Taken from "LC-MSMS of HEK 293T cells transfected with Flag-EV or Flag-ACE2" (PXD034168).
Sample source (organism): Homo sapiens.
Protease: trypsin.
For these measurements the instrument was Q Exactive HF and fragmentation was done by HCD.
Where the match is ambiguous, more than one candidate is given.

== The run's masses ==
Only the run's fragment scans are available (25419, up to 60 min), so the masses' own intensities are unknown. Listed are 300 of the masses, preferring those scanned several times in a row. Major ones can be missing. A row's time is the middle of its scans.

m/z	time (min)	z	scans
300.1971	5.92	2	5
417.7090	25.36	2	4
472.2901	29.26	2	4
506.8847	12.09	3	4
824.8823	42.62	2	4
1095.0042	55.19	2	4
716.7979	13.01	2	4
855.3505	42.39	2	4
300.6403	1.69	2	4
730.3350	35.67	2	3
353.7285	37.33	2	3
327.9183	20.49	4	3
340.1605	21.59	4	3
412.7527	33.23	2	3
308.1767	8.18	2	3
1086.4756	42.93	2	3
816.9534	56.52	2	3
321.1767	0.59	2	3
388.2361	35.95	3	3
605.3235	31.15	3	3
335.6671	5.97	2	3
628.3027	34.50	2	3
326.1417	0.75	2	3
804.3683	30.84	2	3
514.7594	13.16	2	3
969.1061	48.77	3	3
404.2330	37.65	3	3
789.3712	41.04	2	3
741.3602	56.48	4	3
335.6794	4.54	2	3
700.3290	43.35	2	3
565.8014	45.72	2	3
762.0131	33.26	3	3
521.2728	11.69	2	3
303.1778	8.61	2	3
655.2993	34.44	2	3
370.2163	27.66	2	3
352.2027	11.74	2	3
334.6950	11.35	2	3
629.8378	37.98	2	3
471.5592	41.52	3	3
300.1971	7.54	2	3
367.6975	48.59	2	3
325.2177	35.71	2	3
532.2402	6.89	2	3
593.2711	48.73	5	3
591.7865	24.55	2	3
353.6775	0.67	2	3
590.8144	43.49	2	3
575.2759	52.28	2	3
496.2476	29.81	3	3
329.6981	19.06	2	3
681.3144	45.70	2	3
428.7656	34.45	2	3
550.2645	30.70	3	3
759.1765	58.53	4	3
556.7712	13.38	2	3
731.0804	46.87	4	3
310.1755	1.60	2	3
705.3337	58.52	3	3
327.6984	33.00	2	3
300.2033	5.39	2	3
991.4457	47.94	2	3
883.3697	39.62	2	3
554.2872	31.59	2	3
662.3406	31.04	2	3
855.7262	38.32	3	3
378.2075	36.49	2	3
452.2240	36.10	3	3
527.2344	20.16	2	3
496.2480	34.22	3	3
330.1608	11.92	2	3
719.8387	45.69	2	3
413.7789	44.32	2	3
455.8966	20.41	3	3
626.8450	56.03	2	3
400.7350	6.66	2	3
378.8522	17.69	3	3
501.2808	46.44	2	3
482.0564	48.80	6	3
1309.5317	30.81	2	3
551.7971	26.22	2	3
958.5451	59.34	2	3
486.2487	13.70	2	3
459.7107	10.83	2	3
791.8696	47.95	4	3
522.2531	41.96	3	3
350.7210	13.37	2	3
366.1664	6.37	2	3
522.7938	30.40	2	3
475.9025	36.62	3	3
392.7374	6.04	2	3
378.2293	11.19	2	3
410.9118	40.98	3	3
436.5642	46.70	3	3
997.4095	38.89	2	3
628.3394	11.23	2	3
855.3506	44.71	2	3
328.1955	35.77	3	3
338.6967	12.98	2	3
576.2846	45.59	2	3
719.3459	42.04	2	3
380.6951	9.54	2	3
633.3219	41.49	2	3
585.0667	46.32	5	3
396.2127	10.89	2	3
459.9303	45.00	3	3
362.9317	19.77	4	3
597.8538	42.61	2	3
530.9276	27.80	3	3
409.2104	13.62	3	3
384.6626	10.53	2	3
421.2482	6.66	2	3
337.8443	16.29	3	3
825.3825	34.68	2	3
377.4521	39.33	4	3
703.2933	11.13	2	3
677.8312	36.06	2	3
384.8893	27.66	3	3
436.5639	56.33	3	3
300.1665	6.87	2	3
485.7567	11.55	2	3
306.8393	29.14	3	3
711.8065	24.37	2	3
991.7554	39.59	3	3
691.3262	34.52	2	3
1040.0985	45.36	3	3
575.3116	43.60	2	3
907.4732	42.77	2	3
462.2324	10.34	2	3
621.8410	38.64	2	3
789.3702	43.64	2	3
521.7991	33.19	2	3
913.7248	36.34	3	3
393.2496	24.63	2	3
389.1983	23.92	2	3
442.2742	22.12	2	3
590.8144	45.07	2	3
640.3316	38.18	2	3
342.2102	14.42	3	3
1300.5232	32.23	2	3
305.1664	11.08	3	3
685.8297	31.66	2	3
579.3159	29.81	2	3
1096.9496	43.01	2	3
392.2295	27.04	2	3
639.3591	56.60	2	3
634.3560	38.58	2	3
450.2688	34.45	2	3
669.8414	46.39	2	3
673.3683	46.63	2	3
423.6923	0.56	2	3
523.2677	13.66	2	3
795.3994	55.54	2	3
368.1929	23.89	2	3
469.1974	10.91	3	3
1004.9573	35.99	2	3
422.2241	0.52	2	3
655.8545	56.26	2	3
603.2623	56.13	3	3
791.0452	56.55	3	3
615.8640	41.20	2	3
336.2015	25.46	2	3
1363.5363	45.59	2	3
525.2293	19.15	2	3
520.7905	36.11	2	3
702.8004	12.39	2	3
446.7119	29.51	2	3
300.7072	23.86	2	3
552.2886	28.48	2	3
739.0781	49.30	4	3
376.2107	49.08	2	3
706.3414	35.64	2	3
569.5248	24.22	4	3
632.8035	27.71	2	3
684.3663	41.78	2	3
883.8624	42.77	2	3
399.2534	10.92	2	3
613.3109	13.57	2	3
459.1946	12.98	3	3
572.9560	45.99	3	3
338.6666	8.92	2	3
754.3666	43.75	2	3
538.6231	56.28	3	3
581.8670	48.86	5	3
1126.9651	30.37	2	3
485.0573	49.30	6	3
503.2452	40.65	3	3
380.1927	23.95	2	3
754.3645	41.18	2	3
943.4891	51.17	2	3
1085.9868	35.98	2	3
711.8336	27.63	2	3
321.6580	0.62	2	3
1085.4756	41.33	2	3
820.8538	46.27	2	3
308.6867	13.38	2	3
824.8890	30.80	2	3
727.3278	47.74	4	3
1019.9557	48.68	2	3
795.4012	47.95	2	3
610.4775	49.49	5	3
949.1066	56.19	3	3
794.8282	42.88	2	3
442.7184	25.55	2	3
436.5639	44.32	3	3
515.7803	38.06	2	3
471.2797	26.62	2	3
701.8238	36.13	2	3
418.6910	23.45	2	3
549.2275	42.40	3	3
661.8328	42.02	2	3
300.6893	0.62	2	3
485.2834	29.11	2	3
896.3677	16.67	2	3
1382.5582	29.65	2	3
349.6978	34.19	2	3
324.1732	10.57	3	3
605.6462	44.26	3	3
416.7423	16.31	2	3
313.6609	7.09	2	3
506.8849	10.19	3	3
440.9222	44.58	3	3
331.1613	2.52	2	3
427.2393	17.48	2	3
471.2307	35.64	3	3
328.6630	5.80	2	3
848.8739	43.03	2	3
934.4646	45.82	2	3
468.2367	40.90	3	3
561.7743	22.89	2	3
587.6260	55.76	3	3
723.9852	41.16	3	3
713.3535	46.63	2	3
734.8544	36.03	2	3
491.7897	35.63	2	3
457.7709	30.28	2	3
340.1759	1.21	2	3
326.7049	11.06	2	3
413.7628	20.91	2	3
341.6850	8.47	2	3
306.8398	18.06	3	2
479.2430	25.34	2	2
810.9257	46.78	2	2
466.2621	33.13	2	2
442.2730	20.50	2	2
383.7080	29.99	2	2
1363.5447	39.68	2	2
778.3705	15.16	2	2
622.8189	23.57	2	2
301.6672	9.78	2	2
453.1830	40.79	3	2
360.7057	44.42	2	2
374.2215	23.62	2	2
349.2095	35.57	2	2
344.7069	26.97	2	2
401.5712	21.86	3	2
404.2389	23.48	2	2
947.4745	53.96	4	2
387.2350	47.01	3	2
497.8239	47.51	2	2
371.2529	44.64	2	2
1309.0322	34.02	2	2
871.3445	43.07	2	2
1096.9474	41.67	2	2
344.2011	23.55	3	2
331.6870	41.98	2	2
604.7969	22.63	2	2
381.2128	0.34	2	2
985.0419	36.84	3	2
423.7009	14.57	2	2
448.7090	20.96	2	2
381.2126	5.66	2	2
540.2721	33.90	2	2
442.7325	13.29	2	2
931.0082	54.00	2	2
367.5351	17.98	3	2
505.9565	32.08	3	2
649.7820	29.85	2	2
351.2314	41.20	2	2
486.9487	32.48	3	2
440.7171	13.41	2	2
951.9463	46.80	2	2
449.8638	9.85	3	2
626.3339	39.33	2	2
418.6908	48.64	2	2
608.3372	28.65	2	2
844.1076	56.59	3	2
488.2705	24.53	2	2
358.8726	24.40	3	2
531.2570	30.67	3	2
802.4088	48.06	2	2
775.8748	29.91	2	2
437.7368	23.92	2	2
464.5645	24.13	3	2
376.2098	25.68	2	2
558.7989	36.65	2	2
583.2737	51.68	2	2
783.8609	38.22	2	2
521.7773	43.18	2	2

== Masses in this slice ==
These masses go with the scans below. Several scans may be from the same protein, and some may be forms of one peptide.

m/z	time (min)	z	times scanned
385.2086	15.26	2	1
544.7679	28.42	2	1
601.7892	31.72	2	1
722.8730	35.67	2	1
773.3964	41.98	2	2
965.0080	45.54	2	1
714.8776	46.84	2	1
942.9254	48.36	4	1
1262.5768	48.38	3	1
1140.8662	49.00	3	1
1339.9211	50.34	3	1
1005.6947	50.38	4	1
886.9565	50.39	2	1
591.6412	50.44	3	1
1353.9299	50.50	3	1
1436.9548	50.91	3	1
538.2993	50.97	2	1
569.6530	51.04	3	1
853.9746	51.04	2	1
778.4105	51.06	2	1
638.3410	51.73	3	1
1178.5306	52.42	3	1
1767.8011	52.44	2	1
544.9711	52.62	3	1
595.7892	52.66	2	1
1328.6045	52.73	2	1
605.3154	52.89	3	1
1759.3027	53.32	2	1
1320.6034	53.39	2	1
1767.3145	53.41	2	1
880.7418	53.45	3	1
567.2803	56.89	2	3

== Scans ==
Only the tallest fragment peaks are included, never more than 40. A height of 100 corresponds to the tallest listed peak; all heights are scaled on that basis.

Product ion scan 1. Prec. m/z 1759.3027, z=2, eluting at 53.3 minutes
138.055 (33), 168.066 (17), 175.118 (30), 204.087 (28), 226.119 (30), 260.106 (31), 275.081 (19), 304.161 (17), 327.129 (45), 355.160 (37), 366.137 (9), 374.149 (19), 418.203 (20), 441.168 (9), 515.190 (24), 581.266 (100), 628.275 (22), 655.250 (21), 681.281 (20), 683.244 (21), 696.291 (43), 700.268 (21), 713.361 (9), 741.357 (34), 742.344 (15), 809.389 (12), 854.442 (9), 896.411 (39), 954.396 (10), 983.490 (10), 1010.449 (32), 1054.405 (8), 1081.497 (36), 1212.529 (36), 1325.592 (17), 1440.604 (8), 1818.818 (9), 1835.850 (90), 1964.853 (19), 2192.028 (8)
Top candidate: VC(cam)NPDNPQEC(cam)LLLEPGLNEIMANSLDYNER
ID confidence: confident
Source protein: Angiotensin-converting enzyme 2 (ACE2, Q9BYF1)
Assignments: [(175.12, "y1"), (226.12, "PQ internal"), (260.11, "b2"), (275.08, "C(cam)N internal"), (304.16, "y2"), (327.13, "NPD internal"), (355.16, "PQE internal"), (374.15, "b3"), (418.20, "y3"), (441.17, "NPDN internal"), (515.19, "PQEC(cam) internal"), (581.27, "y4"), (628.28, "PQEC(cam)L internal"), (681.28, "PDNPQE internal"), (683.24, "b6-NH3"), (696.29, "y5"), (700.27, "b6"), (741.36, "PQEC(cam)LL internal"), (809.39, "y6"), (896.41, "y7"), (1010.45, "y8"), (1081.50, "y9"), (1212.53, "y10"), (1325.59, "y11"), (1440.60, "b12"), (1818.82, "b16-H2O"), (1835.85, "y16")]

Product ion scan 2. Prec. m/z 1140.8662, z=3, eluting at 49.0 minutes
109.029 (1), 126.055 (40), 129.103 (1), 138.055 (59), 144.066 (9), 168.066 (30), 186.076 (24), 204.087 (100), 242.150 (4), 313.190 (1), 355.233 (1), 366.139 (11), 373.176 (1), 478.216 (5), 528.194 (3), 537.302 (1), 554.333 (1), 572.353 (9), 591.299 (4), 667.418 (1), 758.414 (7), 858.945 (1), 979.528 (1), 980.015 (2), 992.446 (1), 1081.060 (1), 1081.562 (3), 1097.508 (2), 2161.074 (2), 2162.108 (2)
Top candidate: LQLQALQQNGSSVLSEDK with an N-glycan of about 1461 Da, composition not settled, taking the precursor as the M+2 isotope peak
ID confidence: fairly confident
Source protein: Angiotensin-converting enzyme 2 (ACE2, Q9BYF1)
Assignments: [(129.10, "y1-H2O"), (138.06, "HexNAc fragment"), (144.07, "HexNAc fragment"), (168.07, "HexNAc-2H2O"), (186.08, "HexNAc-H2O"), (204.09, "HexNAc"), (242.15, "b2"), (313.19, "LQA internal"), (355.23, "b3"), (366.14, "HexHexNAc"), (373.18, "y3-H2O"), (478.22, "y4"), (528.19, "Hex2HexNAc"), (537.30, "b5-NH3"), (554.33, "b5"), (591.30, "y5"), (667.42, "b6"), (858.95, "y16(2+)"), (979.53, "Y0(2+)"), (1081.06, "Y1(2+)"), (1081.56, "Y1(2+) iso1"), (2161.07, "Y1")]

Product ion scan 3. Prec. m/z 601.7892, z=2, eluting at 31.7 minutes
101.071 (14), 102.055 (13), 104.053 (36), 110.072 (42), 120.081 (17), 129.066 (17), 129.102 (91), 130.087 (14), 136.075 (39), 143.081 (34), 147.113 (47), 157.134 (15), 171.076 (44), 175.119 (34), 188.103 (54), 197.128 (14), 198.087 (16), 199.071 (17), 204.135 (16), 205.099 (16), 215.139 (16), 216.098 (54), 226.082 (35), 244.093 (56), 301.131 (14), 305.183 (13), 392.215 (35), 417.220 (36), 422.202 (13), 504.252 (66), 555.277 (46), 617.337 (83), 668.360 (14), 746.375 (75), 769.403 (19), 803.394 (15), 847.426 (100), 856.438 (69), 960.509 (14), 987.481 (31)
Top candidate: NTMSTIYSTGK
ID confidence: confident
Source protein: Angiotensin-converting enzyme 2 (ACE2, Q9BYF1)
Assignments: [(104.05, "imm M"), (129.10, "y1-H2O"), (130.09, "y1-NH3"), (136.08, "imm Y"), (147.11, "y1"), (188.10, "a2"), (198.09, "b2-H2O"), (199.07, "b2-NH3"), (204.14, "y2"), (216.10, "b2"), (305.18, "y3"), (392.22, "y4"), (555.28, "y5"), (668.36, "y6"), (769.40, "y7"), (856.44, "y8"), (987.48, "y9")]

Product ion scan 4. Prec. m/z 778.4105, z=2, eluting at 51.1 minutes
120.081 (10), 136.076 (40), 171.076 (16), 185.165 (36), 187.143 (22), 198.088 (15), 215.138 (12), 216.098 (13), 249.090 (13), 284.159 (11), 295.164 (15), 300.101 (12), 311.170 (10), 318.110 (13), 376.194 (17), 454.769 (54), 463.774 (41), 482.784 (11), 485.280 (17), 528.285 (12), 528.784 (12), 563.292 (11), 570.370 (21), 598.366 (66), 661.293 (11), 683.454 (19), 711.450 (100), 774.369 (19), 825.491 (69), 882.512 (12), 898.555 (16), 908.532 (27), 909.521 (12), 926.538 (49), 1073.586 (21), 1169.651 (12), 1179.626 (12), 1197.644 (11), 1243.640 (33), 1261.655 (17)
Top candidate: RLNTILNTM(ox)STIY
ID confidence: confident
Source protein: Angiotensin-converting enzyme 2 (ACE2, Q9BYF1)
Assignments: [(136.08, "imm Y"), (187.14, "TI-CO internal"), (198.09, "NT-H2O internal"), (215.14, "TI internal"), (216.10, "NT internal"), (249.09, "TM(ox) internal"), (295.16, "y2"), (454.77, "b8-H2O(2+)"), (463.77, "b8(2+)"), (485.28, "b4"), (528.29, "b9-H2O(2+)"), (528.78, "b9-NH3(2+)"), (570.37, "a5"), (598.37, "b5"), (683.45, "a6"), (711.45, "b6"), (825.49, "b7"), (908.53, "b8-H2O"), (909.52, "b8-NH3"), (926.54, "b8"), (1073.59, "b9"), (1243.64, "b11-H2O"), (1261.66, "b11")]

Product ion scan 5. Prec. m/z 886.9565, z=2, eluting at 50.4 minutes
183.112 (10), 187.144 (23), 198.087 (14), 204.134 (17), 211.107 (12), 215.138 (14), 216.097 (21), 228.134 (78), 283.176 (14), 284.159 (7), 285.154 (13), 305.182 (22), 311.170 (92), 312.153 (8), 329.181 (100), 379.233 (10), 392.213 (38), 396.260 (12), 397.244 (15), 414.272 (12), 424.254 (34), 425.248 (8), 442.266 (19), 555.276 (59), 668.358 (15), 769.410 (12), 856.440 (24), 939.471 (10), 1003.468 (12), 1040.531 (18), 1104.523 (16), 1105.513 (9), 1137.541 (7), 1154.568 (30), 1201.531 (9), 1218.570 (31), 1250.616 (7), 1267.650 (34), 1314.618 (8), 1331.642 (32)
Against scan 3, the neutral mass is about 570.33 Da heavier. Shared peaks include that scan's y2, y3, y4, y5, y6, y7 and y8.
Top candidate: LNTILNTM(ox)STIYSTGK
ID confidence: confident
Source protein: Angiotensin-converting enzyme 2 (ACE2, Q9BYF1)
Assignments: [(187.14, "TI-CO internal"), (198.09, "NT-H2O internal"), (204.13, "y2"), (211.11, "b2-NH3"), (215.14, "TI internal"), (216.10, "NT internal"), (228.13, "b2"), (305.18, "y3"), (311.17, "b3-H2O"), (312.15, "b3-NH3"), (329.18, "b3"), (392.21, "y4"), (414.27, "a4"), (424.25, "b4-H2O"), (442.27, "b4"), (555.28, "y5"), (668.36, "y6"), (769.41, "y7"), (856.44, "y8"), (939.47, "y9-CH4SO"), (1003.47, "y9"), (1040.53, "y10-CH4SO"), (1104.52, "y10"), (1154.57, "y11-CH4SO"), (1201.53, "y11-NH3"), (1218.57, "y11"), (1267.65, "y12-CH4SO"), (1314.62, "y12-NH3"), (1331.64, "y12")]

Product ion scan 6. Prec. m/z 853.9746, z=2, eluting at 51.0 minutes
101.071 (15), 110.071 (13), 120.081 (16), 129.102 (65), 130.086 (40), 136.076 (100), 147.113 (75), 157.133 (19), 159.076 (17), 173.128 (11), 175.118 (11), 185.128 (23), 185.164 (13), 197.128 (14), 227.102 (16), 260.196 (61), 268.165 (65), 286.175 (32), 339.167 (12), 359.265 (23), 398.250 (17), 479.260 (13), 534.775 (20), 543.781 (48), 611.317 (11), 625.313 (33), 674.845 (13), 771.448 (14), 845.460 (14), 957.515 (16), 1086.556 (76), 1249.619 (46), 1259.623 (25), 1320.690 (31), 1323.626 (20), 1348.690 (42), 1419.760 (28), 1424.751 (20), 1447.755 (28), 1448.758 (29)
Top candidate: QLRPLYE(cam)EYVVLK
ID confidence: leaning
Source protein: Angiotensin-converting enzyme 2 (ACE2, Q9BYF1), if the peptide is right
Assignments: [(101.07, "a1"), (129.10, "y1-H2O"), (130.09, "y1-NH3"), (136.08, "imm Y"), (147.11, "y1"), (260.20, "y2"), (359.27, "y3"), (398.25, "b3"), (479.26, "b7(2+)"), (534.78, "b8-H2O(2+)"), (543.78, "b8(2+)"), (625.31, "b9(2+)"), (674.85, "b10(2+)"), (771.45, "b6"), (845.46, "p-NH3(2+)"), (957.52, "b7"), (1086.56, "b8"), (1249.62, "b9"), (1320.69, "a10"), (1348.69, "b10"), (1419.76, "a11"), (1447.76, "b11"), (1448.76, "b11 iso1")]

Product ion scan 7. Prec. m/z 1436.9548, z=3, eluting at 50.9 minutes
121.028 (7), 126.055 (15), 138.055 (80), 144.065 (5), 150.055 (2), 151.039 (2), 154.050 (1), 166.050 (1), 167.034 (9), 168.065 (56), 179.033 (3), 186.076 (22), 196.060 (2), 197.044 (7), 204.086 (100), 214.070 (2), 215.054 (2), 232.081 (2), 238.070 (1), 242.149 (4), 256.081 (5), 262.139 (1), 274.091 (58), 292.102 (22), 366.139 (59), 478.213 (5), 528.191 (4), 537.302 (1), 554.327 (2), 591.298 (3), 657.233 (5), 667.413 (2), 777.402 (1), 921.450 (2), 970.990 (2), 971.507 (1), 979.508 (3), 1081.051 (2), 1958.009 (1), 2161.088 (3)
Top candidate: LQLQALQQNGSSVLSEDK, glycosylated (about 2351 Da of glycan, composition uncertain)
ID confidence: fairly confident
Source protein: Angiotensin-converting enzyme 2 (ACE2, Q9BYF1)
Assignments: [(138.06, "HexNAc fragment"), (144.07, "HexNAc fragment"), (168.07, "HexNAc-2H2O"), (186.08, "HexNAc-H2O"), (204.09, "HexNAc"), (242.15, "b2"), (262.14, "y2"), (366.14, "HexHexNAc"), (478.21, "y4"), (528.19, "Hex2HexNAc"), (537.30, "b5-NH3"), (554.33, "b5"), (591.30, "y5"), (667.41, "b6"), (777.40, "y7"), (921.45, "y9"), (979.51, "Y0(2+)"), (1081.05, "Y1(2+)"), (1958.01, "Y0"), (2161.09, "Y1")]

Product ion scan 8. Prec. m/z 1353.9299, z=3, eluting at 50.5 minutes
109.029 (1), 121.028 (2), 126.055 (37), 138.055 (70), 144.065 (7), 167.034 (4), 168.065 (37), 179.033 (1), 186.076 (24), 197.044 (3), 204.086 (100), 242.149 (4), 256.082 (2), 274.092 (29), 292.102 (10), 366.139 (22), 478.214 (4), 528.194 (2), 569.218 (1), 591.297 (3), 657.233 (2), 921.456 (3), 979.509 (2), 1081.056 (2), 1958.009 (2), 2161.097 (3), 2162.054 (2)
Top candidate: LQLQALQQNGSSVLSEDK carrying about 2102 Da of N-glycan of unsettled composition
ID confidence: fairly confident
Source protein: Angiotensin-converting enzyme 2 (ACE2, Q9BYF1)
Assignments: [(138.06, "HexNAc fragment"), (144.07, "HexNAc fragment"), (168.07, "HexNAc-2H2O"), (186.08, "HexNAc-H2O"), (204.09, "HexNAc"), (242.15, "b2"), (366.14, "HexHexNAc"), (478.21, "y4"), (528.19, "Hex2HexNAc"), (591.30, "y5"), (921.46, "y9"), (979.51, "Y0(2+)"), (1081.06, "Y1(2+)"), (1958.01, "Y0"), (2161.10, "Y1")]

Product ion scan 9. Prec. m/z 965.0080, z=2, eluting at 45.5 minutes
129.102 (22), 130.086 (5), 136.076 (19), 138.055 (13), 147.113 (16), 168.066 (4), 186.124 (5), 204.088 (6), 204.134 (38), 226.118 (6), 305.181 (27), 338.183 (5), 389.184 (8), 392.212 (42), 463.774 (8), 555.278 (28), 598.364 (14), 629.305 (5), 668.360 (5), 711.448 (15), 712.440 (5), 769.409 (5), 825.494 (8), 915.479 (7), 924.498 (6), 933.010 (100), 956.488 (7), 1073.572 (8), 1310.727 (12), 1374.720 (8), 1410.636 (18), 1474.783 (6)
Compared with scan 5, this peptide measures about 156.10 Da heavier. Recurring here: that scan's y2, y3, y4, y5, y6 and y7. Shifted by that mass: that scan's b4 to 598.36 (b5 here).
Top candidate: RLNTILNTM(ox)STIYSTGK
ID confidence: confident
Source protein: Angiotensin-converting enzyme 2 (ACE2, Q9BYF1)
Assignments: [(129.10, "y1-H2O"), (130.09, "y1-NH3"), (136.08, "imm Y"), (147.11, "y1"), (186.12, "y2-H2O"), (204.13, "y2"), (305.18, "y3"), (392.21, "y4"), (463.77, "b8(2+)"), (555.28, "y5"), (598.36, "b5"), (668.36, "y6"), (711.45, "b6"), (769.41, "y7"), (825.49, "b7"), (933.01, "p-CH4SO(2+)"), (956.49, "p-NH3(2+)"), (1073.57, "b9")]

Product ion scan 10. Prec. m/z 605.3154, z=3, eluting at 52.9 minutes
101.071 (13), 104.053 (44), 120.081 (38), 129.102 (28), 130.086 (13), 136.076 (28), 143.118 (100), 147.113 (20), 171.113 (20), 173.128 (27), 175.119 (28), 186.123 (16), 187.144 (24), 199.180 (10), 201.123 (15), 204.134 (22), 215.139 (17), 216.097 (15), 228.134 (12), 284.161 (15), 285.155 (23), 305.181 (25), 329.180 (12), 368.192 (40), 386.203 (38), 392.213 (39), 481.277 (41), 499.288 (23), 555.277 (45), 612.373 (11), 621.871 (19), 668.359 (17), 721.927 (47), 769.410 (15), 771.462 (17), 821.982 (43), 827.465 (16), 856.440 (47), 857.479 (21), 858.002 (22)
Compared with scan 5, the neutral mass is about 41.03 Da heavier. Shared peaks include that scan's y2, y3, y4, y5, y6, y7 and y8.
Top candidate: (cam)-LNTILNTMSTIYSTGK
ID confidence: fairly confident
Source protein: Angiotensin-converting enzyme 2 (ACE2, Q9BYF1)
Assignments: [(104.05, "imm M"), (129.10, "y1-H2O"), (130.09, "y1-NH3"), (136.08, "imm Y"), (143.12, "a1"), (147.11, "y1"), (171.11, "b1"), (186.12, "y2-H2O"), (187.14, "TI-CO internal"), (204.13, "y2"), (215.14, "TI internal"), (216.10, "NT internal"), (228.13, "LN internal"), (285.16, "b2"), (305.18, "y3"), (329.18, "NTI internal"), (368.19, "b3-H2O"), (386.20, "b3"), (392.21, "y4"), (481.28, "b4-H2O"), (499.29, "b4"), (555.28, "y5"), (612.37, "b5"), (668.36, "y6"), (769.41, "y7"), (827.47, "b7"), (856.44, "y8")]

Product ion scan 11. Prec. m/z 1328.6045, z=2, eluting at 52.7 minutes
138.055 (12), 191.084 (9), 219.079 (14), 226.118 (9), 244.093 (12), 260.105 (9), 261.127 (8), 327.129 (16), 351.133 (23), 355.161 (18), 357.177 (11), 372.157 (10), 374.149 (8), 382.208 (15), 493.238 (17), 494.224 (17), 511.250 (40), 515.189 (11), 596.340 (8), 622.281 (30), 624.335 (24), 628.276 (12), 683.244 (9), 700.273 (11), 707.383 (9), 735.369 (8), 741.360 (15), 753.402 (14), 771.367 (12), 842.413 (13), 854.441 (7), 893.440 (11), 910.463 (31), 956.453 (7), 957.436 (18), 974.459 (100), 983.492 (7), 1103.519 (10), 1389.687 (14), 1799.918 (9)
Against scan 1, this peptide measures about 861.40 Da lighter. The peaks in common include that scan's b2, b3 and b6. Moved by the same mass: that scan's y10 to 351.13 (y3 here), y16 to 974.46 (y9 here).
Top candidate: VC(cam)NPDNPQEC(cam)LLLEPGLNEIM(ox)AN
ID confidence: fairly confident
Source protein: Angiotensin-converting enzyme 2 (ACE2, Q9BYF1)
Assignments: [(260.11, "b2"), (327.13, "NPD internal"), (351.13, "y3"), (355.16, "PQE internal"), (357.18, "LNE internal"), (374.15, "b3"), (382.21, "PGLN internal"), (511.25, "PGLNE internal"), (515.19, "PQEC(cam) internal"), (624.34, "PGLNEI internal"), (628.28, "PQEC(cam)L internal"), (683.24, "b6-NH3"), (700.27, "b6"), (741.36, "PQEC(cam)LL internal"), (910.46, "y9-CH4SO"), (956.45, "y9-H2O"), (957.44, "y9-NH3"), (974.46, "y9")]

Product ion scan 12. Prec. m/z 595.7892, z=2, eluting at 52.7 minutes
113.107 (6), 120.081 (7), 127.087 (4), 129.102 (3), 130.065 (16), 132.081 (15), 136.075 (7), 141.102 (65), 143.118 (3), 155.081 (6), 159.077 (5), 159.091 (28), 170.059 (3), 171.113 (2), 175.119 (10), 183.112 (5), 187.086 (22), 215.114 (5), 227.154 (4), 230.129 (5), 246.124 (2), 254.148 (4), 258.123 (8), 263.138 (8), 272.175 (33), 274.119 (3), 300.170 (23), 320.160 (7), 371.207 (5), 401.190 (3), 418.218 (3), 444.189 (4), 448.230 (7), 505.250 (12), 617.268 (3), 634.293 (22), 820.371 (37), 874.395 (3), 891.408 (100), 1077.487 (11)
Top candidate: no confident match

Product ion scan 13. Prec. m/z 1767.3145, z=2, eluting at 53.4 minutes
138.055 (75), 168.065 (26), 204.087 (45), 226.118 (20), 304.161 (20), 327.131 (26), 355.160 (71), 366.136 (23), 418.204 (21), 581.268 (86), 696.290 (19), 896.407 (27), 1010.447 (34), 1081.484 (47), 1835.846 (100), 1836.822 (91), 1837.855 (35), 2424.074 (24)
Relative to scan 1, this peptide measures about 16.02 Da heavier. Recurring here: scan 1's y2, y3, y4, y5, y7, y8 and y9.
Top candidate: VC(cam)NPDNPQEC(cam)LLLEPGLNEIM(ox)ANSLDYNER
ID confidence: tentative
Runners-up: VC(cam)NP(ox)DNPQEC(cam)LLLEPGLNEIMANSLDYNER (doubtful); VC(cam)NPDNP(ox)QEC(cam)LLLEPGLNEIMANSLDYNER (doubtful)
These differ only in where the modification sits.
Source protein: Angiotensin-converting enzyme 2 (ACE2, Q9BYF1)
Assignments, assuming the first: [(226.12, "PQ internal"), (304.16, "y2"), (327.13, "NPD internal"), (355.16, "PQE internal"), (418.20, "y3"), (581.27, "y4"), (696.29, "y5"), (896.41, "y7"), (1010.45, "y8"), (1081.48, "y9"), (1836.82, "b16")]

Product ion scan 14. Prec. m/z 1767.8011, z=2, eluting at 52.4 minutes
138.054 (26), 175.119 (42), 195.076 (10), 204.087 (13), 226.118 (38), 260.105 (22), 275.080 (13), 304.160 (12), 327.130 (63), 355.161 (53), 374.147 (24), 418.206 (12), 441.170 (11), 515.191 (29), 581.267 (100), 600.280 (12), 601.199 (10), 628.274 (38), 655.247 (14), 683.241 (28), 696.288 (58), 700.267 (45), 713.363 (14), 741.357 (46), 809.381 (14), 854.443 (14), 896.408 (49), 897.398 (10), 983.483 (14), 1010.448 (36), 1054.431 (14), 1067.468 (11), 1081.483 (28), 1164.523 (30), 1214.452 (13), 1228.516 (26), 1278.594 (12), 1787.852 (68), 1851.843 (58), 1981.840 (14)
Top candidate: VC(cam)NPDNPQEC(cam)LLLEPGLNEIM(ox)ANSLDYNER isolated at M+1
ID confidence: confident
Source protein: Angiotensin-converting enzyme 2 (ACE2, Q9BYF1)
Assignments: [(175.12, "y1"), (226.12, "PQ internal"), (260.11, "b2"), (275.08, "C(cam)N internal"), (304.16, "y2"), (327.13, "NPD internal"), (355.16, "PQE internal"), (374.15, "b3"), (418.21, "y3"), (441.17, "NPDN internal"), (515.19, "PQEC(cam) internal"), (581.27, "y4"), (628.27, "PQEC(cam)L internal"), (683.24, "b6-NH3"), (696.29, "y5"), (700.27, "b6"), (741.36, "PQEC(cam)LL internal"), (809.38, "y6"), (896.41, "y7"), (1010.45, "y8"), (1054.43, "b9"), (1081.48, "y9"), (1164.52, "y10-CH4SO"), (1214.45, "b10"), (1228.52, "y10"), (1787.85, "y16-CH4SO"), (1851.84, "y16")]

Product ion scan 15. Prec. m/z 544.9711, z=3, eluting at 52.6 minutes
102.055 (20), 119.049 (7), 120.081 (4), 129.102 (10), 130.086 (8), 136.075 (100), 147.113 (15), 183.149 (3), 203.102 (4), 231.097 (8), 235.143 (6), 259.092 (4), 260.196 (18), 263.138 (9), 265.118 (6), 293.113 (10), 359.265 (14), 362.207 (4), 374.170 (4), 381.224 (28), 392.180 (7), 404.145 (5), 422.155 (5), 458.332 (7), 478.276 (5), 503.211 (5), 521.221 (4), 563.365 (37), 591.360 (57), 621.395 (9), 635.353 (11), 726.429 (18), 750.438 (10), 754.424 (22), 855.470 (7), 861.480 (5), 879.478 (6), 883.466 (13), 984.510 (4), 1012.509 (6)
Top candidate: (pyro)-QLRPLYEEYVVLK
ID confidence: confident
Source protein: Angiotensin-converting enzyme 2 (ACE2, Q9BYF1)
Assignments: [(102.06, "imm E"), (129.10, "y1-H2O"), (130.09, "y1-NH3"), (136.08, "imm Y"), (147.11, "y1"), (231.10, "EE-CO internal"), (235.14, "YV-CO internal"), (259.09, "EE internal"), (260.20, "y2"), (263.14, "YV internal"), (265.12, "YE-CO internal"), (293.11, "YE internal"), (359.27, "y3"), (362.21, "YVV internal"), (374.17, "EYV-H2O internal"), (381.22, "b3"), (392.18, "EYV internal"), (404.15, "YEE-H2O internal"), (422.16, "YEE internal"), (458.33, "y4"), (478.28, "b4"), (521.22, "EEYV internal"), (563.37, "a5"), (591.36, "b5"), (621.40, "y5"), (726.43, "a6"), (750.44, "y6"), (754.42, "b6"), (855.47, "a7"), (879.48, "y7"), (883.47, "b7"), (984.51, "a8"), (1012.51, "b8")]

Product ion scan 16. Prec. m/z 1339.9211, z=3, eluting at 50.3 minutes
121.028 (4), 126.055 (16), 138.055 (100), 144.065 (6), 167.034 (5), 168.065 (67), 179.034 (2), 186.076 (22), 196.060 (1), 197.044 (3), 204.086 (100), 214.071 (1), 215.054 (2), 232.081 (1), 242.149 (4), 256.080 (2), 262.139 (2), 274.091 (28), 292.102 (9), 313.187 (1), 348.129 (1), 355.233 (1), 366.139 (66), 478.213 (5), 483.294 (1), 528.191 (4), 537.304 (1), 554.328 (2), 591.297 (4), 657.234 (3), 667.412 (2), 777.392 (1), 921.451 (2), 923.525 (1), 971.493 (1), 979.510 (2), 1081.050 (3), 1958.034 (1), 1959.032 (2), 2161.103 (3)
Top candidate: LQLQALQQNGSSVLSEDK with an N-glycan of about 2060 Da, composition not settled
ID confidence: fairly confident
Source protein: Angiotensin-converting enzyme 2 (ACE2, Q9BYF1)
Assignments: [(138.06, "HexNAc fragment"), (144.07, "HexNAc fragment"), (168.07, "HexNAc-2H2O"), (186.08, "HexNAc-H2O"), (204.09, "HexNAc"), (242.15, "b2"), (262.14, "y2"), (274.09, "NeuAc-H2O"), (292.10, "NeuAc"), (313.19, "LQA internal"), (355.23, "b3"), (366.14, "HexHexNAc"), (478.21, "y4"), (483.29, "b4"), (528.19, "Hex2HexNAc"), (537.30, "b5-NH3"), (554.33, "b5"), (591.30, "y5"), (657.23, "HexHexNAcNeuAc"), (667.41, "b6"), (777.39, "y7"), (921.45, "y9"), (923.53, "b8"), (979.51, "Y0(2+)"), (1081.05, "Y1(2+)"), (2161.10, "Y1")]

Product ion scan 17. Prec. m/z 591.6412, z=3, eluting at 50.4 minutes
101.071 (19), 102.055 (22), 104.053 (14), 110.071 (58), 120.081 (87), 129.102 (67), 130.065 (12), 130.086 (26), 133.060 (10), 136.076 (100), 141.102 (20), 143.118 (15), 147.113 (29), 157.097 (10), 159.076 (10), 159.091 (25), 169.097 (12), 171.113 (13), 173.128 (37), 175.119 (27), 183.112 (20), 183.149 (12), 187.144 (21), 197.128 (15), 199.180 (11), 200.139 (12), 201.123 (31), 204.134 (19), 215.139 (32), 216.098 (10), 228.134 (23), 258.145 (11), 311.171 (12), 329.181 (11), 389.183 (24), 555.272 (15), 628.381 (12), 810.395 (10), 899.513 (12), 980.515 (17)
Same neutral mass as scan 5, at another charge and at about the same time. Shared peaks include that scan's b2, b3, y2 and y5.
Top candidate: LNTILNTM(ox)STIYSTGK
ID confidence: fairly confident
Source protein: Angiotensin-converting enzyme 2 (ACE2, Q9BYF1)
Assignments: [(104.05, "imm M"), (129.10, "y1-H2O"), (130.09, "y1-NH3"), (136.08, "imm Y"), (147.11, "y1"), (200.14, "a2"), (204.13, "y2"), (228.13, "b2"), (311.17, "b3-H2O"), (329.18, "b3"), (555.27, "y5")]

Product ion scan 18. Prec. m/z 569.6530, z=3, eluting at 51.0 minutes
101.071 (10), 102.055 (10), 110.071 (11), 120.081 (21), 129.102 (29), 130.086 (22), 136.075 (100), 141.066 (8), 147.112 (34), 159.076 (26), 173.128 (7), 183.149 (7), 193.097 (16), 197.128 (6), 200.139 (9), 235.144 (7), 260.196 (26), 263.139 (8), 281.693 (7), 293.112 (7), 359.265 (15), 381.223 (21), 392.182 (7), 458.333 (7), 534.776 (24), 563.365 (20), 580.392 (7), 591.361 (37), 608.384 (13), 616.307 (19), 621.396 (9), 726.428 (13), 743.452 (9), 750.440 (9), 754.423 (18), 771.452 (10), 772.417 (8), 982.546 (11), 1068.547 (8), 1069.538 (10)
Relative to scan 15, the neutral mass is about 74.05 Da heavier. Shared peaks include that scan's y1, y2, y3, y4, y5 and y6.
Top candidate: QLRPLYE(cam)EYVVLK
ID confidence: fairly confident
Source protein: Angiotensin-converting enzyme 2 (ACE2, Q9BYF1)
Assignments: [(101.07, "a1"), (102.06, "imm E"), (129.10, "y1-H2O"), (130.09, "y1-NH3"), (136.08, "imm Y"), (147.11, "y1"), (235.14, "YV-CO internal"), (260.20, "y2"), (263.14, "YV internal"), (293.11, "EY internal"), (359.27, "y3"), (381.22, "b3-NH3"), (392.18, "EYV internal"), (458.33, "y4"), (534.78, "b8-H2O(2+)"), (580.39, "a5"), (591.36, "b5-NH3"), (608.38, "b5"), (616.31, "b9-H2O(2+)"), (621.40, "y5"), (743.45, "a6"), (750.44, "y6"), (754.42, "b6-NH3"), (771.45, "b6"), (772.42, "b12-NH3(2+)"), (1068.55, "b8-H2O"), (1069.54, "b8-NH3")]

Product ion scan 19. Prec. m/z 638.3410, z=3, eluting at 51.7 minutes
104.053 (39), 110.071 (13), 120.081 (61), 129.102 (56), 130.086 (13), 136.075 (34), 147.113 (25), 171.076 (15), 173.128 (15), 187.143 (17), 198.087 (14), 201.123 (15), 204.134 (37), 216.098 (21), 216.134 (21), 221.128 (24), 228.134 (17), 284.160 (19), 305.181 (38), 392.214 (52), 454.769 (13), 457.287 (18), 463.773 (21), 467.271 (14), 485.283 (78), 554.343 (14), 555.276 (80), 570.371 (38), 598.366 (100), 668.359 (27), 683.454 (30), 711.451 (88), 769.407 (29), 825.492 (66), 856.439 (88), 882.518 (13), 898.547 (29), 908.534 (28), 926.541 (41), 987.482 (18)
Relative to scan 9, the neutral mass is about 16.00 Da lighter. Shared peaks include scan 9's b8(2+), y1, y2, y3, y4, y5, y6 and y7.
Top candidate: RLNTILNTMSTIYSTGK
ID confidence: confident
Source protein: Angiotensin-converting enzyme 2 (ACE2, Q9BYF1)
Assignments: [(104.05, "imm M"), (129.10, "y1-H2O"), (130.09, "y1-NH3"), (136.08, "imm Y"), (147.11, "y1"), (198.09, "NT-H2O internal"), (204.13, "y2"), (216.10, "NT internal"), (228.13, "LN internal"), (305.18, "y3"), (392.21, "y4"), (454.77, "b8-H2O(2+)"), (457.29, "a4"), (463.77, "b8(2+)"), (467.27, "b4-H2O"), (485.28, "b4"), (555.28, "y5"), (570.37, "a5"), (598.37, "b5"), (668.36, "y6"), (683.45, "a6"), (711.45, "b6"), (769.41, "y7"), (825.49, "b7"), (856.44, "y8"), (898.55, "a8"), (908.53, "b8-H2O"), (926.54, "b8"), (987.48, "y9")]

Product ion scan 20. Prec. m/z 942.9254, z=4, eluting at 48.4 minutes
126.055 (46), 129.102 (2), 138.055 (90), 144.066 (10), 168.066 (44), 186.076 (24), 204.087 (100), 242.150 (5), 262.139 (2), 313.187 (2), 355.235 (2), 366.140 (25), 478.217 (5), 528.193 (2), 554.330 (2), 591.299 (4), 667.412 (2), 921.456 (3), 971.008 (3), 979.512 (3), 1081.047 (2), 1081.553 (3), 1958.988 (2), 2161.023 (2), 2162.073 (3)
Top candidate: LQLQALQQNGSSVLSEDK, glycosylated (about 1810 Da of glycan, composition uncertain), taking the precursor as the M+1 isotope peak
ID confidence: fairly confident
Source protein: Angiotensin-converting enzyme 2 (ACE2, Q9BYF1)
Assignments: [(129.10, "y1-H2O"), (138.06, "HexNAc fragment"), (144.07, "HexNAc fragment"), (168.07, "HexNAc-2H2O"), (186.08, "HexNAc-H2O"), (204.09, "HexNAc"), (242.15, "b2"), (262.14, "y2"), (313.19, "LQA internal"), (355.24, "b3"), (366.14, "HexHexNAc"), (478.22, "y4"), (528.19, "Hex2HexNAc"), (554.33, "b5"), (591.30, "y5"), (667.41, "b6"), (921.46, "y9"), (979.51, "Y0(2+)"), (1081.05, "Y1(2+)"), (1081.55, "Y1(2+) iso1")]

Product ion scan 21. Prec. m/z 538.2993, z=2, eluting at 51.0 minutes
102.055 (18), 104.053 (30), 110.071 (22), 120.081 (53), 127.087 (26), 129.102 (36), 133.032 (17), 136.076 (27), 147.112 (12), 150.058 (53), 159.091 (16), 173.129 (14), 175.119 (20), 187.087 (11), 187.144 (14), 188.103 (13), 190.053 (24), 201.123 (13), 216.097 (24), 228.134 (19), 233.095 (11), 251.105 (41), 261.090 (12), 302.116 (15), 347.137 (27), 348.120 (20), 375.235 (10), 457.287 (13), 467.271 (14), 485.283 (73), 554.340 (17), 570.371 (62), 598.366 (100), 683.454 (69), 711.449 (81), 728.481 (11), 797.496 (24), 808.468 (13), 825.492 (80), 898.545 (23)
Compared with scan 19, this peptide measures about 837.42 Da lighter. Recurring here: scan 19's b4, b5, b6 and b7.
Top candidate: RLNTILNTM
ID confidence: confident
Source protein: Angiotensin-converting enzyme 2 (ACE2, Q9BYF1)
Assignments: [(104.05, "imm M"), (150.06, "y1"), (188.10, "NT-CO internal"), (216.10, "NT internal"), (228.13, "LN internal"), (233.10, "y2-H2O"), (251.11, "y2"), (347.14, "y3-H2O"), (348.12, "y3-NH3"), (457.29, "a4"), (467.27, "b4-H2O"), (485.28, "b4"), (570.37, "a5"), (598.37, "b5"), (683.45, "a6"), (711.45, "b6"), (797.50, "a7"), (808.47, "b7-NH3"), (825.49, "b7")]

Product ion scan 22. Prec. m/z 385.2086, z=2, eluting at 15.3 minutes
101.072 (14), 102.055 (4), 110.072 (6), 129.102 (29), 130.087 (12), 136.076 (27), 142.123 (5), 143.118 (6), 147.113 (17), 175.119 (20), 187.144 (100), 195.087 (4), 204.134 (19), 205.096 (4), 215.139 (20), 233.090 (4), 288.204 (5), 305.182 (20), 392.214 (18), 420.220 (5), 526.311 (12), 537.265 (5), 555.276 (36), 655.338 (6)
Relative to scan 3, this peptide measures about 433.16 Da lighter. Recurring here: that scan's y1, y2, y3, y4 and y5.
Top candidate: TIYSTGK
ID confidence: confident
Source protein: Angiotensin-converting enzyme 2 (ACE2, Q9BYF1)
Assignments: [(129.10, "y1-H2O"), (130.09, "y1-NH3"), (136.08, "imm Y"), (147.11, "y1"), (187.14, "a2"), (204.13, "y2"), (215.14, "b2"), (305.18, "y3"), (392.21, "y4"), (537.27, "y5-H2O"), (555.28, "y5")]

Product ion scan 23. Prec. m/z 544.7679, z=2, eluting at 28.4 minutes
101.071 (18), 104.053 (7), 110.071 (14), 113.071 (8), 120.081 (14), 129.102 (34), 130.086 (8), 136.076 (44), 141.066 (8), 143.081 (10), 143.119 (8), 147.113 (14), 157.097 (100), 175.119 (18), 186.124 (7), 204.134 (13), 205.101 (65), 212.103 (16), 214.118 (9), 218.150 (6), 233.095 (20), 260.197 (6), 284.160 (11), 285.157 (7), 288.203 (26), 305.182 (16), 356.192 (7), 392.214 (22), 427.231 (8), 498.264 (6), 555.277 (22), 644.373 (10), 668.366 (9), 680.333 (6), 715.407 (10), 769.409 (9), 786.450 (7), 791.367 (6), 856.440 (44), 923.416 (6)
Compared with scan 3, this peptide measures about 114.04 Da lighter. The peaks in common include that scan's y1, y2, y3, y4, y5, y6, y7 and y8.
Top candidate: TMSTIYSTGK
ID confidence: confident
Source protein: Angiotensin-converting enzyme 2 (ACE2, Q9BYF1)
Assignments: [(104.05, "imm M"), (129.10, "y1-H2O"), (130.09, "y1-NH3"), (136.08, "imm Y"), (147.11, "y1"), (186.12, "y2-H2O"), (204.13, "y2"), (205.10, "a2"), (233.10, "b2"), (305.18, "y3"), (392.21, "y4"), (555.28, "y5"), (668.37, "y6"), (769.41, "y7"), (856.44, "y8")]

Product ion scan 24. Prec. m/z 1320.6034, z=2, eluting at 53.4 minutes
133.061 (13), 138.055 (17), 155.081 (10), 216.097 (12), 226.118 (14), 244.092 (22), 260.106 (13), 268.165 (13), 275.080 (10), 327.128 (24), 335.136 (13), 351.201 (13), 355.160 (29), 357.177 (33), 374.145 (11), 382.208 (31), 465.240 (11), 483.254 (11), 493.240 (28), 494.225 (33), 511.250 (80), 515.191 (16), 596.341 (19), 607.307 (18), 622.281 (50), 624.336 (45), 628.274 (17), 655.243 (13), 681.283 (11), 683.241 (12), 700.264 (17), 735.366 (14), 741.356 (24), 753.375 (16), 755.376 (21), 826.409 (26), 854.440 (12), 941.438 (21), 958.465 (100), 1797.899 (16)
Against scan 11, this peptide measures about 16.00 Da lighter. Recurring here: that scan's b2, b3 and b6. Moved by the same mass: scan 11's y3 to 335.14, y9 to 958.47.
Top candidate: VC(cam)NPDNPQEC(cam)LLLEPGLNEIMAN
ID confidence: fairly confident
Source protein: Angiotensin-converting enzyme 2 (ACE2, Q9BYF1)
Assignments: [(133.06, "y1"), (260.11, "b2"), (268.17, "PGL internal"), (327.13, "NPD internal"), (335.14, "y3"), (355.16, "PQE internal"), (357.18, "LNE internal"), (374.15, "b3"), (382.21, "PGLN internal"), (511.25, "PGLNE internal"), (515.19, "PQEC(cam) internal"), (624.34, "PGLNEI internal"), (628.27, "PQEC(cam)L internal"), (681.28, "PDNPQE internal"), (683.24, "b6-NH3"), (700.26, "b6"), (741.36, "PQEC(cam)LL internal"), (941.44, "y9-NH3"), (958.47, "y9")]

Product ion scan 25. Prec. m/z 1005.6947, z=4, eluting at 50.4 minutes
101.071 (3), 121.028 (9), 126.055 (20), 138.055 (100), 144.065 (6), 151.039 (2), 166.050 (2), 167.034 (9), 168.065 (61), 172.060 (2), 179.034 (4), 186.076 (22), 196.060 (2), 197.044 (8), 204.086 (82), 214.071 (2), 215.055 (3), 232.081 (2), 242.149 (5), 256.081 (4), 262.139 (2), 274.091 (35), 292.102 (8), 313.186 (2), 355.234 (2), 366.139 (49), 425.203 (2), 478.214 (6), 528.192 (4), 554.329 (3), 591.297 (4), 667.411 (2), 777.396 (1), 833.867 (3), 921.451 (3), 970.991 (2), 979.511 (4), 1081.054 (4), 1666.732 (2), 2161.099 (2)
Top candidate: LQLQALQQNGSSVLSEDK with an N-glycan of about 2061 Da, composition not settled, taking the precursor as the M+1 isotope peak
ID confidence: fairly confident
Source protein: Angiotensin-converting enzyme 2 (ACE2, Q9BYF1)
Assignments: [(101.07, "imm Q"), (138.06, "HexNAc fragment"), (144.07, "HexNAc fragment"), (168.07, "HexNAc-2H2O"), (186.08, "HexNAc-H2O"), (204.09, "HexNAc"), (242.15, "b2"), (262.14, "y2"), (313.19, "LQA internal"), (355.23, "b3"), (366.14, "HexHexNAc"), (478.21, "y4"), (528.19, "Hex2HexNAc"), (554.33, "b5"), (591.30, "y5"), (667.41, "b6"), (777.40, "y7"), (921.45, "y9"), (979.51, "Y0(2+)"), (1081.05, "Y1(2+)"), (2161.10, "Y1")]

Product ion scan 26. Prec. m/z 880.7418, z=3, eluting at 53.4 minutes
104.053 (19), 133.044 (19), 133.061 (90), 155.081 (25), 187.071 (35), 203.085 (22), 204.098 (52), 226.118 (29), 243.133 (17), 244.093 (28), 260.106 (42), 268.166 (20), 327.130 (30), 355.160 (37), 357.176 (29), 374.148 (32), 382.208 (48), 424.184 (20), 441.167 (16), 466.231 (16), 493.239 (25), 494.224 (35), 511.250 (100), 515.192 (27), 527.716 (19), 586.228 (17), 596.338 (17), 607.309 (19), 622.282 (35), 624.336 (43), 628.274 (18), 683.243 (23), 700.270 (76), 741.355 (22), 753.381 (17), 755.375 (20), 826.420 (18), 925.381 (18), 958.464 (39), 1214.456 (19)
Same neutral mass as scan 24, at another charge and at about the same time. The peaks in common include that scan's b2, b3, b6, y1 and y9.
Top candidate: VC(cam)NPDNPQEC(cam)LLLEPGLNEIMAN
ID confidence: fairly confident
Source protein: Angiotensin-converting enzyme 2 (ACE2, Q9BYF1)
Assignments: [(104.05, "imm M"), (133.04, "imm C(cam)"), (133.06, "y1"), (187.07, "y2-NH3"), (204.10, "y2"), (260.11, "b2"), (268.17, "PGL internal"), (327.13, "NPD internal"), (355.16, "PQE internal"), (357.18, "LNE internal"), (374.15, "b3"), (382.21, "PGLN internal"), (424.18, "PDNP internal"), (511.25, "PGLNE internal"), (515.19, "PQEC(cam) internal"), (586.23, "b5"), (624.34, "PGLNEI internal"), (628.27, "PQEC(cam)L internal"), (683.24, "b6-NH3"), (700.27, "b6"), (741.36, "PQEC(cam)LL internal"), (925.38, "b8"), (958.46, "y9"), (1214.46, "b10")]

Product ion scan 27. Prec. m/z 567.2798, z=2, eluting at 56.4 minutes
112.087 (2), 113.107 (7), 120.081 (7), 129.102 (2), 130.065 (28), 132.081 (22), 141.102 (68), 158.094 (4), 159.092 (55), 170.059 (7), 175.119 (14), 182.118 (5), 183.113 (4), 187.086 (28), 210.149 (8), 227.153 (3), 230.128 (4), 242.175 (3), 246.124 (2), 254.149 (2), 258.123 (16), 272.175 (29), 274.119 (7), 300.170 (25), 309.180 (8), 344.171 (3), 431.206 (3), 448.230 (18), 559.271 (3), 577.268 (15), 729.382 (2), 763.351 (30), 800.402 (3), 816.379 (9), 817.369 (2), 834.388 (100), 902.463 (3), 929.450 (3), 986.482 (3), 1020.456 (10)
Top candidate: LWAWESWR
ID confidence: confident
Source protein: Angiotensin-converting enzyme 2 (ACE2, Q9BYF1)
Assignments: [(112.09, "imm R-NH3"), (158.09, "y1-NH3"), (159.09, "imm W"), (175.12, "y1"), (230.13, "WA-CO internal"), (246.12, "SW-CO internal"), (258.12, "WA internal"), (272.18, "a2"), (274.12, "SW internal"), (300.17, "b2"), (344.17, "y2-NH3"), (431.21, "y3-NH3"), (448.23, "y3"), (577.27, "y4"), (763.35, "y5"), (816.38, "y6-H2O"), (817.37, "y6-NH3"), (834.39, "y6")]

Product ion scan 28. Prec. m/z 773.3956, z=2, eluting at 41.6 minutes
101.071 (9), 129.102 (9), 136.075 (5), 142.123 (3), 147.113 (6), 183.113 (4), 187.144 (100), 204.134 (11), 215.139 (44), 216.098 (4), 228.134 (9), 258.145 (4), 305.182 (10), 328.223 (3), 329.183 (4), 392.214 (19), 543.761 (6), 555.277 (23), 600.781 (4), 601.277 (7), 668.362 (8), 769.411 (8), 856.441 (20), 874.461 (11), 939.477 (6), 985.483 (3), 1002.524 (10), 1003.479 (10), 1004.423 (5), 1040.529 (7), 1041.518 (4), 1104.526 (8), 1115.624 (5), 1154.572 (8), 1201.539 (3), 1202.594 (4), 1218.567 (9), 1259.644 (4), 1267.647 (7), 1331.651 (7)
Against scan 5, the neutral mass is about 227.12 Da lighter. The peaks in common include scan 5's y5, y6, y7, y8, y9, y10, y11 and y12. Shifted by that mass: that scan's b4 to 215.14 (b2 here).
Top candidate: TILNTM(ox)STIYSTGK
ID confidence: confident
Source protein: Angiotensin-converting enzyme 2 (ACE2, Q9BYF1)
Assignments: [(129.10, "y1-H2O"), (136.08, "imm Y"), (147.11, "y1"), (187.14, "a2"), (204.13, "y2"), (215.14, "b2"), (216.10, "NT internal"), (228.13, "LN internal"), (305.18, "y3"), (328.22, "b3"), (329.18, "LNT internal"), (392.21, "y4"), (543.76, "y10-H2O(2+)"), (555.28, "y5"), (600.78, "y11-H2O(2+)"), (601.28, "y11-NH3(2+)"), (668.36, "y6"), (769.41, "y7"), (856.44, "y8"), (939.48, "y9-CH4SO"), (1003.48, "y9"), (1040.53, "y10-CH4SO"), (1104.53, "y10"), (1154.57, "b10"), (1201.54, "y11-NH3"), (1218.57, "y11"), (1267.65, "y12-CH4SO"), (1331.65, "y12")]

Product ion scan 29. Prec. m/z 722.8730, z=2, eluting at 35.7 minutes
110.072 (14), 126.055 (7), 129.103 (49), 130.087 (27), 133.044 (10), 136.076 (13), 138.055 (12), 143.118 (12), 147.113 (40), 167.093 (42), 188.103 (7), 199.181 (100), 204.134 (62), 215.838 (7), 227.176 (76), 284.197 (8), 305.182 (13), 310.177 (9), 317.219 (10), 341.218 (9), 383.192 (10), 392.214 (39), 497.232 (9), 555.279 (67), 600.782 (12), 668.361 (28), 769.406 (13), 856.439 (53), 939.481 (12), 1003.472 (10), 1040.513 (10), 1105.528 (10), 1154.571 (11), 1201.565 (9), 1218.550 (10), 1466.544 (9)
Relative to scan 28, this peptide measures about 101.05 Da lighter. The peaks in common include scan 28's y2, y3, y4, y5, y6, y7, y8 and y9. Moved by the same mass: that scan's b3 to 227.18 (b2 here).
Top candidate: ILNTM(ox)STIYSTGK
ID confidence: confident
Source protein: Angiotensin-converting enzyme 2 (ACE2, Q9BYF1)
Assignments: [(129.10, "y1-H2O"), (130.09, "y1-NH3"), (136.08, "imm Y"), (147.11, "y1"), (199.18, "a2"), (204.13, "y2"), (227.18, "b2"), (305.18, "y3"), (341.22, "b3"), (392.21, "y4"), (555.28, "y5"), (600.78, "y11-H2O(2+)"), (668.36, "y6"), (769.41, "y7"), (856.44, "y8"), (939.48, "y9-CH4SO"), (1003.47, "y9"), (1154.57, "y11-CH4SO")]

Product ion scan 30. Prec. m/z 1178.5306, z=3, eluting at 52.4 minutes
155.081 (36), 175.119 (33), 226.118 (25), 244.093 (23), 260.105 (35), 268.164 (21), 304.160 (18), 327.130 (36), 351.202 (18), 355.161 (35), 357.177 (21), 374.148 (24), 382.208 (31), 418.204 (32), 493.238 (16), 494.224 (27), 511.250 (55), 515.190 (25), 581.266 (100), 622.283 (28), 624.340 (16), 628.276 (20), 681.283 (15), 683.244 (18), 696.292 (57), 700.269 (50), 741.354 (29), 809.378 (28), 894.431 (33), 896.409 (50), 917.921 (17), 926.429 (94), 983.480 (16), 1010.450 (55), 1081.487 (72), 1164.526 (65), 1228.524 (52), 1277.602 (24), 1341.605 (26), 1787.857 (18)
Relative to scan 1, this peptide measures about 15.98 Da heavier. The peaks in common include scan 1's y2, y3, y4, y5, y6, y7, y8 and y9. Shifted by that mass: scan 1's y10 to 1228.52.
Top candidate: VC(cam)NPDNPQEC(cam)LLLEPGLNEIM(ox)ANSLDYNER
ID confidence: fairly confident
Source protein: Angiotensin-converting enzyme 2 (ACE2, Q9BYF1)
Assignments: [(155.08, "PG internal"), (175.12, "y1"), (226.12, "PQ internal"), (244.09, "NE internal"), (260.11, "b2"), (268.16, "PGL internal"), (304.16, "y2"), (327.13, "NPD internal"), (355.16, "PQE internal"), (357.18, "LNE internal"), (374.15, "b3"), (382.21, "PGLN internal"), (418.20, "y3"), (511.25, "PGLNE internal"), (515.19, "PQEC(cam) internal"), (581.27, "y4"), (628.28, "PQEC(cam)L internal"), (681.28, "PDNPQE internal"), (683.24, "b6-NH3"), (696.29, "y5"), (700.27, "b6"), (741.35, "PQEC(cam)LL internal"), (809.38, "y6"), (894.43, "y16-CH4SO(2+)"), (896.41, "y7"), (917.92, "y16-NH3(2+)"), (926.43, "y16(2+)"), (1010.45, "y8"), (1081.49, "y9"), (1164.53, "y10-CH4SO"), (1228.52, "y10"), (1277.60, "y11-CH4SO"), (1341.61, "y11"), (1787.86, "y16-CH4SO")]

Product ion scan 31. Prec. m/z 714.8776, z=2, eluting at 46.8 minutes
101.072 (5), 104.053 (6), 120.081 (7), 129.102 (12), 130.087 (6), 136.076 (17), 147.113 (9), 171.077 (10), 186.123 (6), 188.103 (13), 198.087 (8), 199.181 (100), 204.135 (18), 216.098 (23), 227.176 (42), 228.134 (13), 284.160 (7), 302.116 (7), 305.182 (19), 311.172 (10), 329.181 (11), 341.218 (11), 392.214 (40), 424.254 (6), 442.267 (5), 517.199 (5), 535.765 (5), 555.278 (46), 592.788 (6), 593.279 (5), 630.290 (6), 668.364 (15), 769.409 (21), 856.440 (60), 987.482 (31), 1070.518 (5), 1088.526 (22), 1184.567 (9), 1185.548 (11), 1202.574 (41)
Against scan 29, this peptide measures about 15.99 Da lighter. The peaks in common include that scan's y1, y2, y3, y4, y5, y6, y7 and y8. Moved by the same mass: that scan's y9 to 987.48.
Top candidate: ILNTMSTIYSTGK
ID confidence: confident
Source protein: Angiotensin-converting enzyme 2 (ACE2, Q9BYF1)
Assignments: [(104.05, "imm M"), (129.10, "y1-H2O"), (130.09, "y1-NH3"), (136.08, "imm Y"), (147.11, "y1"), (186.12, "y2-H2O"), (188.10, "NT-CO internal"), (198.09, "NT-H2O internal"), (199.18, "a2"), (204.14, "y2"), (216.10, "NT internal"), (227.18, "b2"), (228.13, "LN internal"), (305.18, "y3"), (311.17, "LNT-H2O internal"), (329.18, "LNT internal"), (341.22, "b3"), (392.21, "y4"), (424.25, "b4-H2O"), (442.27, "b4"), (535.77, "y10-H2O(2+)"), (555.28, "y5"), (592.79, "y11-H2O(2+)"), (593.28, "y11-NH3(2+)"), (668.36, "y6"), (769.41, "y7"), (856.44, "y8"), (987.48, "y9"), (1070.52, "y10-H2O"), (1088.53, "y10"), (1184.57, "y11-H2O"), (1185.55, "y11-NH3"), (1202.57, "y11")]

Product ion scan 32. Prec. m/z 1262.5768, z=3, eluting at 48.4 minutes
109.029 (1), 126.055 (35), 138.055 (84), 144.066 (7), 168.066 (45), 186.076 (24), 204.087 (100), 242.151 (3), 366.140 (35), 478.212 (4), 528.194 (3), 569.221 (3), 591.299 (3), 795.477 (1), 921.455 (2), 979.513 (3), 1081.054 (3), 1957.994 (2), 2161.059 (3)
Top candidate: LQLQALQQNGSSVLSEDK plus an N-glycan near 1826 Da; its composition is open, taking the precursor as the M+2 isotope peak
ID confidence: fairly confident
Source protein: Angiotensin-converting enzyme 2 (ACE2, Q9BYF1)
Assignments: [(138.06, "HexNAc fragment"), (144.07, "HexNAc fragment"), (168.07, "HexNAc-2H2O"), (186.08, "HexNAc-H2O"), (204.09, "HexNAc"), (242.15, "b2"), (366.14, "HexHexNAc"), (478.21, "y4"), (528.19, "Hex2HexNAc"), (591.30, "y5"), (795.48, "b7"), (921.46, "y9"), (979.51, "Y0(2+)"), (1081.05, "Y1(2+)")]

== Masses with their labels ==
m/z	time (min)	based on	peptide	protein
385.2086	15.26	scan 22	TIYSTGK	ACE2
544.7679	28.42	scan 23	TMSTIYSTGK	ACE2
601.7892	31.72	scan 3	NTMSTIYSTGK	ACE2
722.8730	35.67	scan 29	ILNTM(ox)STIYSTGK	ACE2
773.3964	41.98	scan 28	TILNTM(ox)STIYSTGK	ACE2
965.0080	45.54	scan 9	RLNTILNTM(ox)STIYSTGK	ACE2
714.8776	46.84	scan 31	ILNTMSTIYSTGK	ACE2
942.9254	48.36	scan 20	LQLQALQQNGSSVLSEDK with an N-glycan of about 1810 Da, composition not settled, taking the precursor as the M+1 isotope peak	ACE2
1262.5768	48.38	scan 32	LQLQALQQNGSSVLSEDK plus an N-glycan near 1826 Da; its composition is open, taking the precursor as the M+2 isotope peak	ACE2
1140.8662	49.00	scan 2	LQLQALQQNGSSVLSEDK with an N-glycan of about 1461 Da, composition not settled, taking the precursor as the M+2 isotope peak	ACE2
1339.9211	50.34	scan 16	LQLQALQQNGSSVLSEDK, glycosylated (about 2060 Da of glycan, composition uncertain)	ACE2
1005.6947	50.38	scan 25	LQLQALQQNGSSVLSEDK, glycosylated (about 2061 Da of glycan, composition uncertain), taking the precursor as the M+1 isotope peak	ACE2
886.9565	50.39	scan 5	LNTILNTM(ox)STIYSTGK	ACE2
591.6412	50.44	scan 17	LNTILNTM(ox)STIYSTGK	ACE2
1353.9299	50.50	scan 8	LQLQALQQNGSSVLSEDK carrying about 2102 Da of N-glycan of unsettled composition	ACE2
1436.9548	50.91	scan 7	LQLQALQQNGSSVLSEDK carrying about 2351 Da of N-glycan of unsettled composition	ACE2
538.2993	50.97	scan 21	RLNTILNTM	ACE2
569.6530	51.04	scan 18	QLRPLYE(cam)EYVVLK	ACE2
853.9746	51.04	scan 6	QLRPLYE(cam)EYVVLK (uncertain)	ACE2, if the peptide is right
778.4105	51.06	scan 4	RLNTILNTM(ox)STIY	ACE2
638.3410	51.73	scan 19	RLNTILNTMSTIYSTGK	ACE2
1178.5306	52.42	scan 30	VC(cam)NPDNPQEC(cam)LLLEPGLNEIM(ox)ANSLDYNER	ACE2
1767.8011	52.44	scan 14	VC(cam)NPDNPQEC(cam)LLLEPGLNEIM(ox)ANSLDYNER isolated at M+1	ACE2
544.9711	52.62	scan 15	(pyro)-QLRPLYEEYVVLK	ACE2
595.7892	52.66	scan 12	unknown	-
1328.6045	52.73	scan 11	VC(cam)NPDNPQEC(cam)LLLEPGLNEIM(ox)AN	ACE2
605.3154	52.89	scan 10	(cam)-LNTILNTMSTIYSTGK	ACE2
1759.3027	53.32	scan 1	VC(cam)NPDNPQEC(cam)LLLEPGLNEIMANSLDYNER	ACE2
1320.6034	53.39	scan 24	VC(cam)NPDNPQEC(cam)LLLEPGLNEIMAN	ACE2
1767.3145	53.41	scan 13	VC(cam)NPDNPQEC(cam)LLLEPGLNEIM(ox)ANSLDYNER (site uncertain)	ACE2
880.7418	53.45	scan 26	VC(cam)NPDNPQEC(cam)LLLEPGLNEIMAN	ACE2
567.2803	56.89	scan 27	LWAWESWR	ACE2

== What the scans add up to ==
- Scans 1, 2, 3, 4, 5, 7, 8, 9, 10, 11, 13, 14, 15, 16, 17, 18, 19, 20, 21, 22, 23, 24, 25, 26, 27, 28, 29, 30, 31 and 32: 14 peptides of Angiotensin-converting enzyme 2 (ACE2, Q9BYF1). These scans cover residues 95-112, 115-169 and 175-187 of its 805 residues. Scan 6 may belong here too.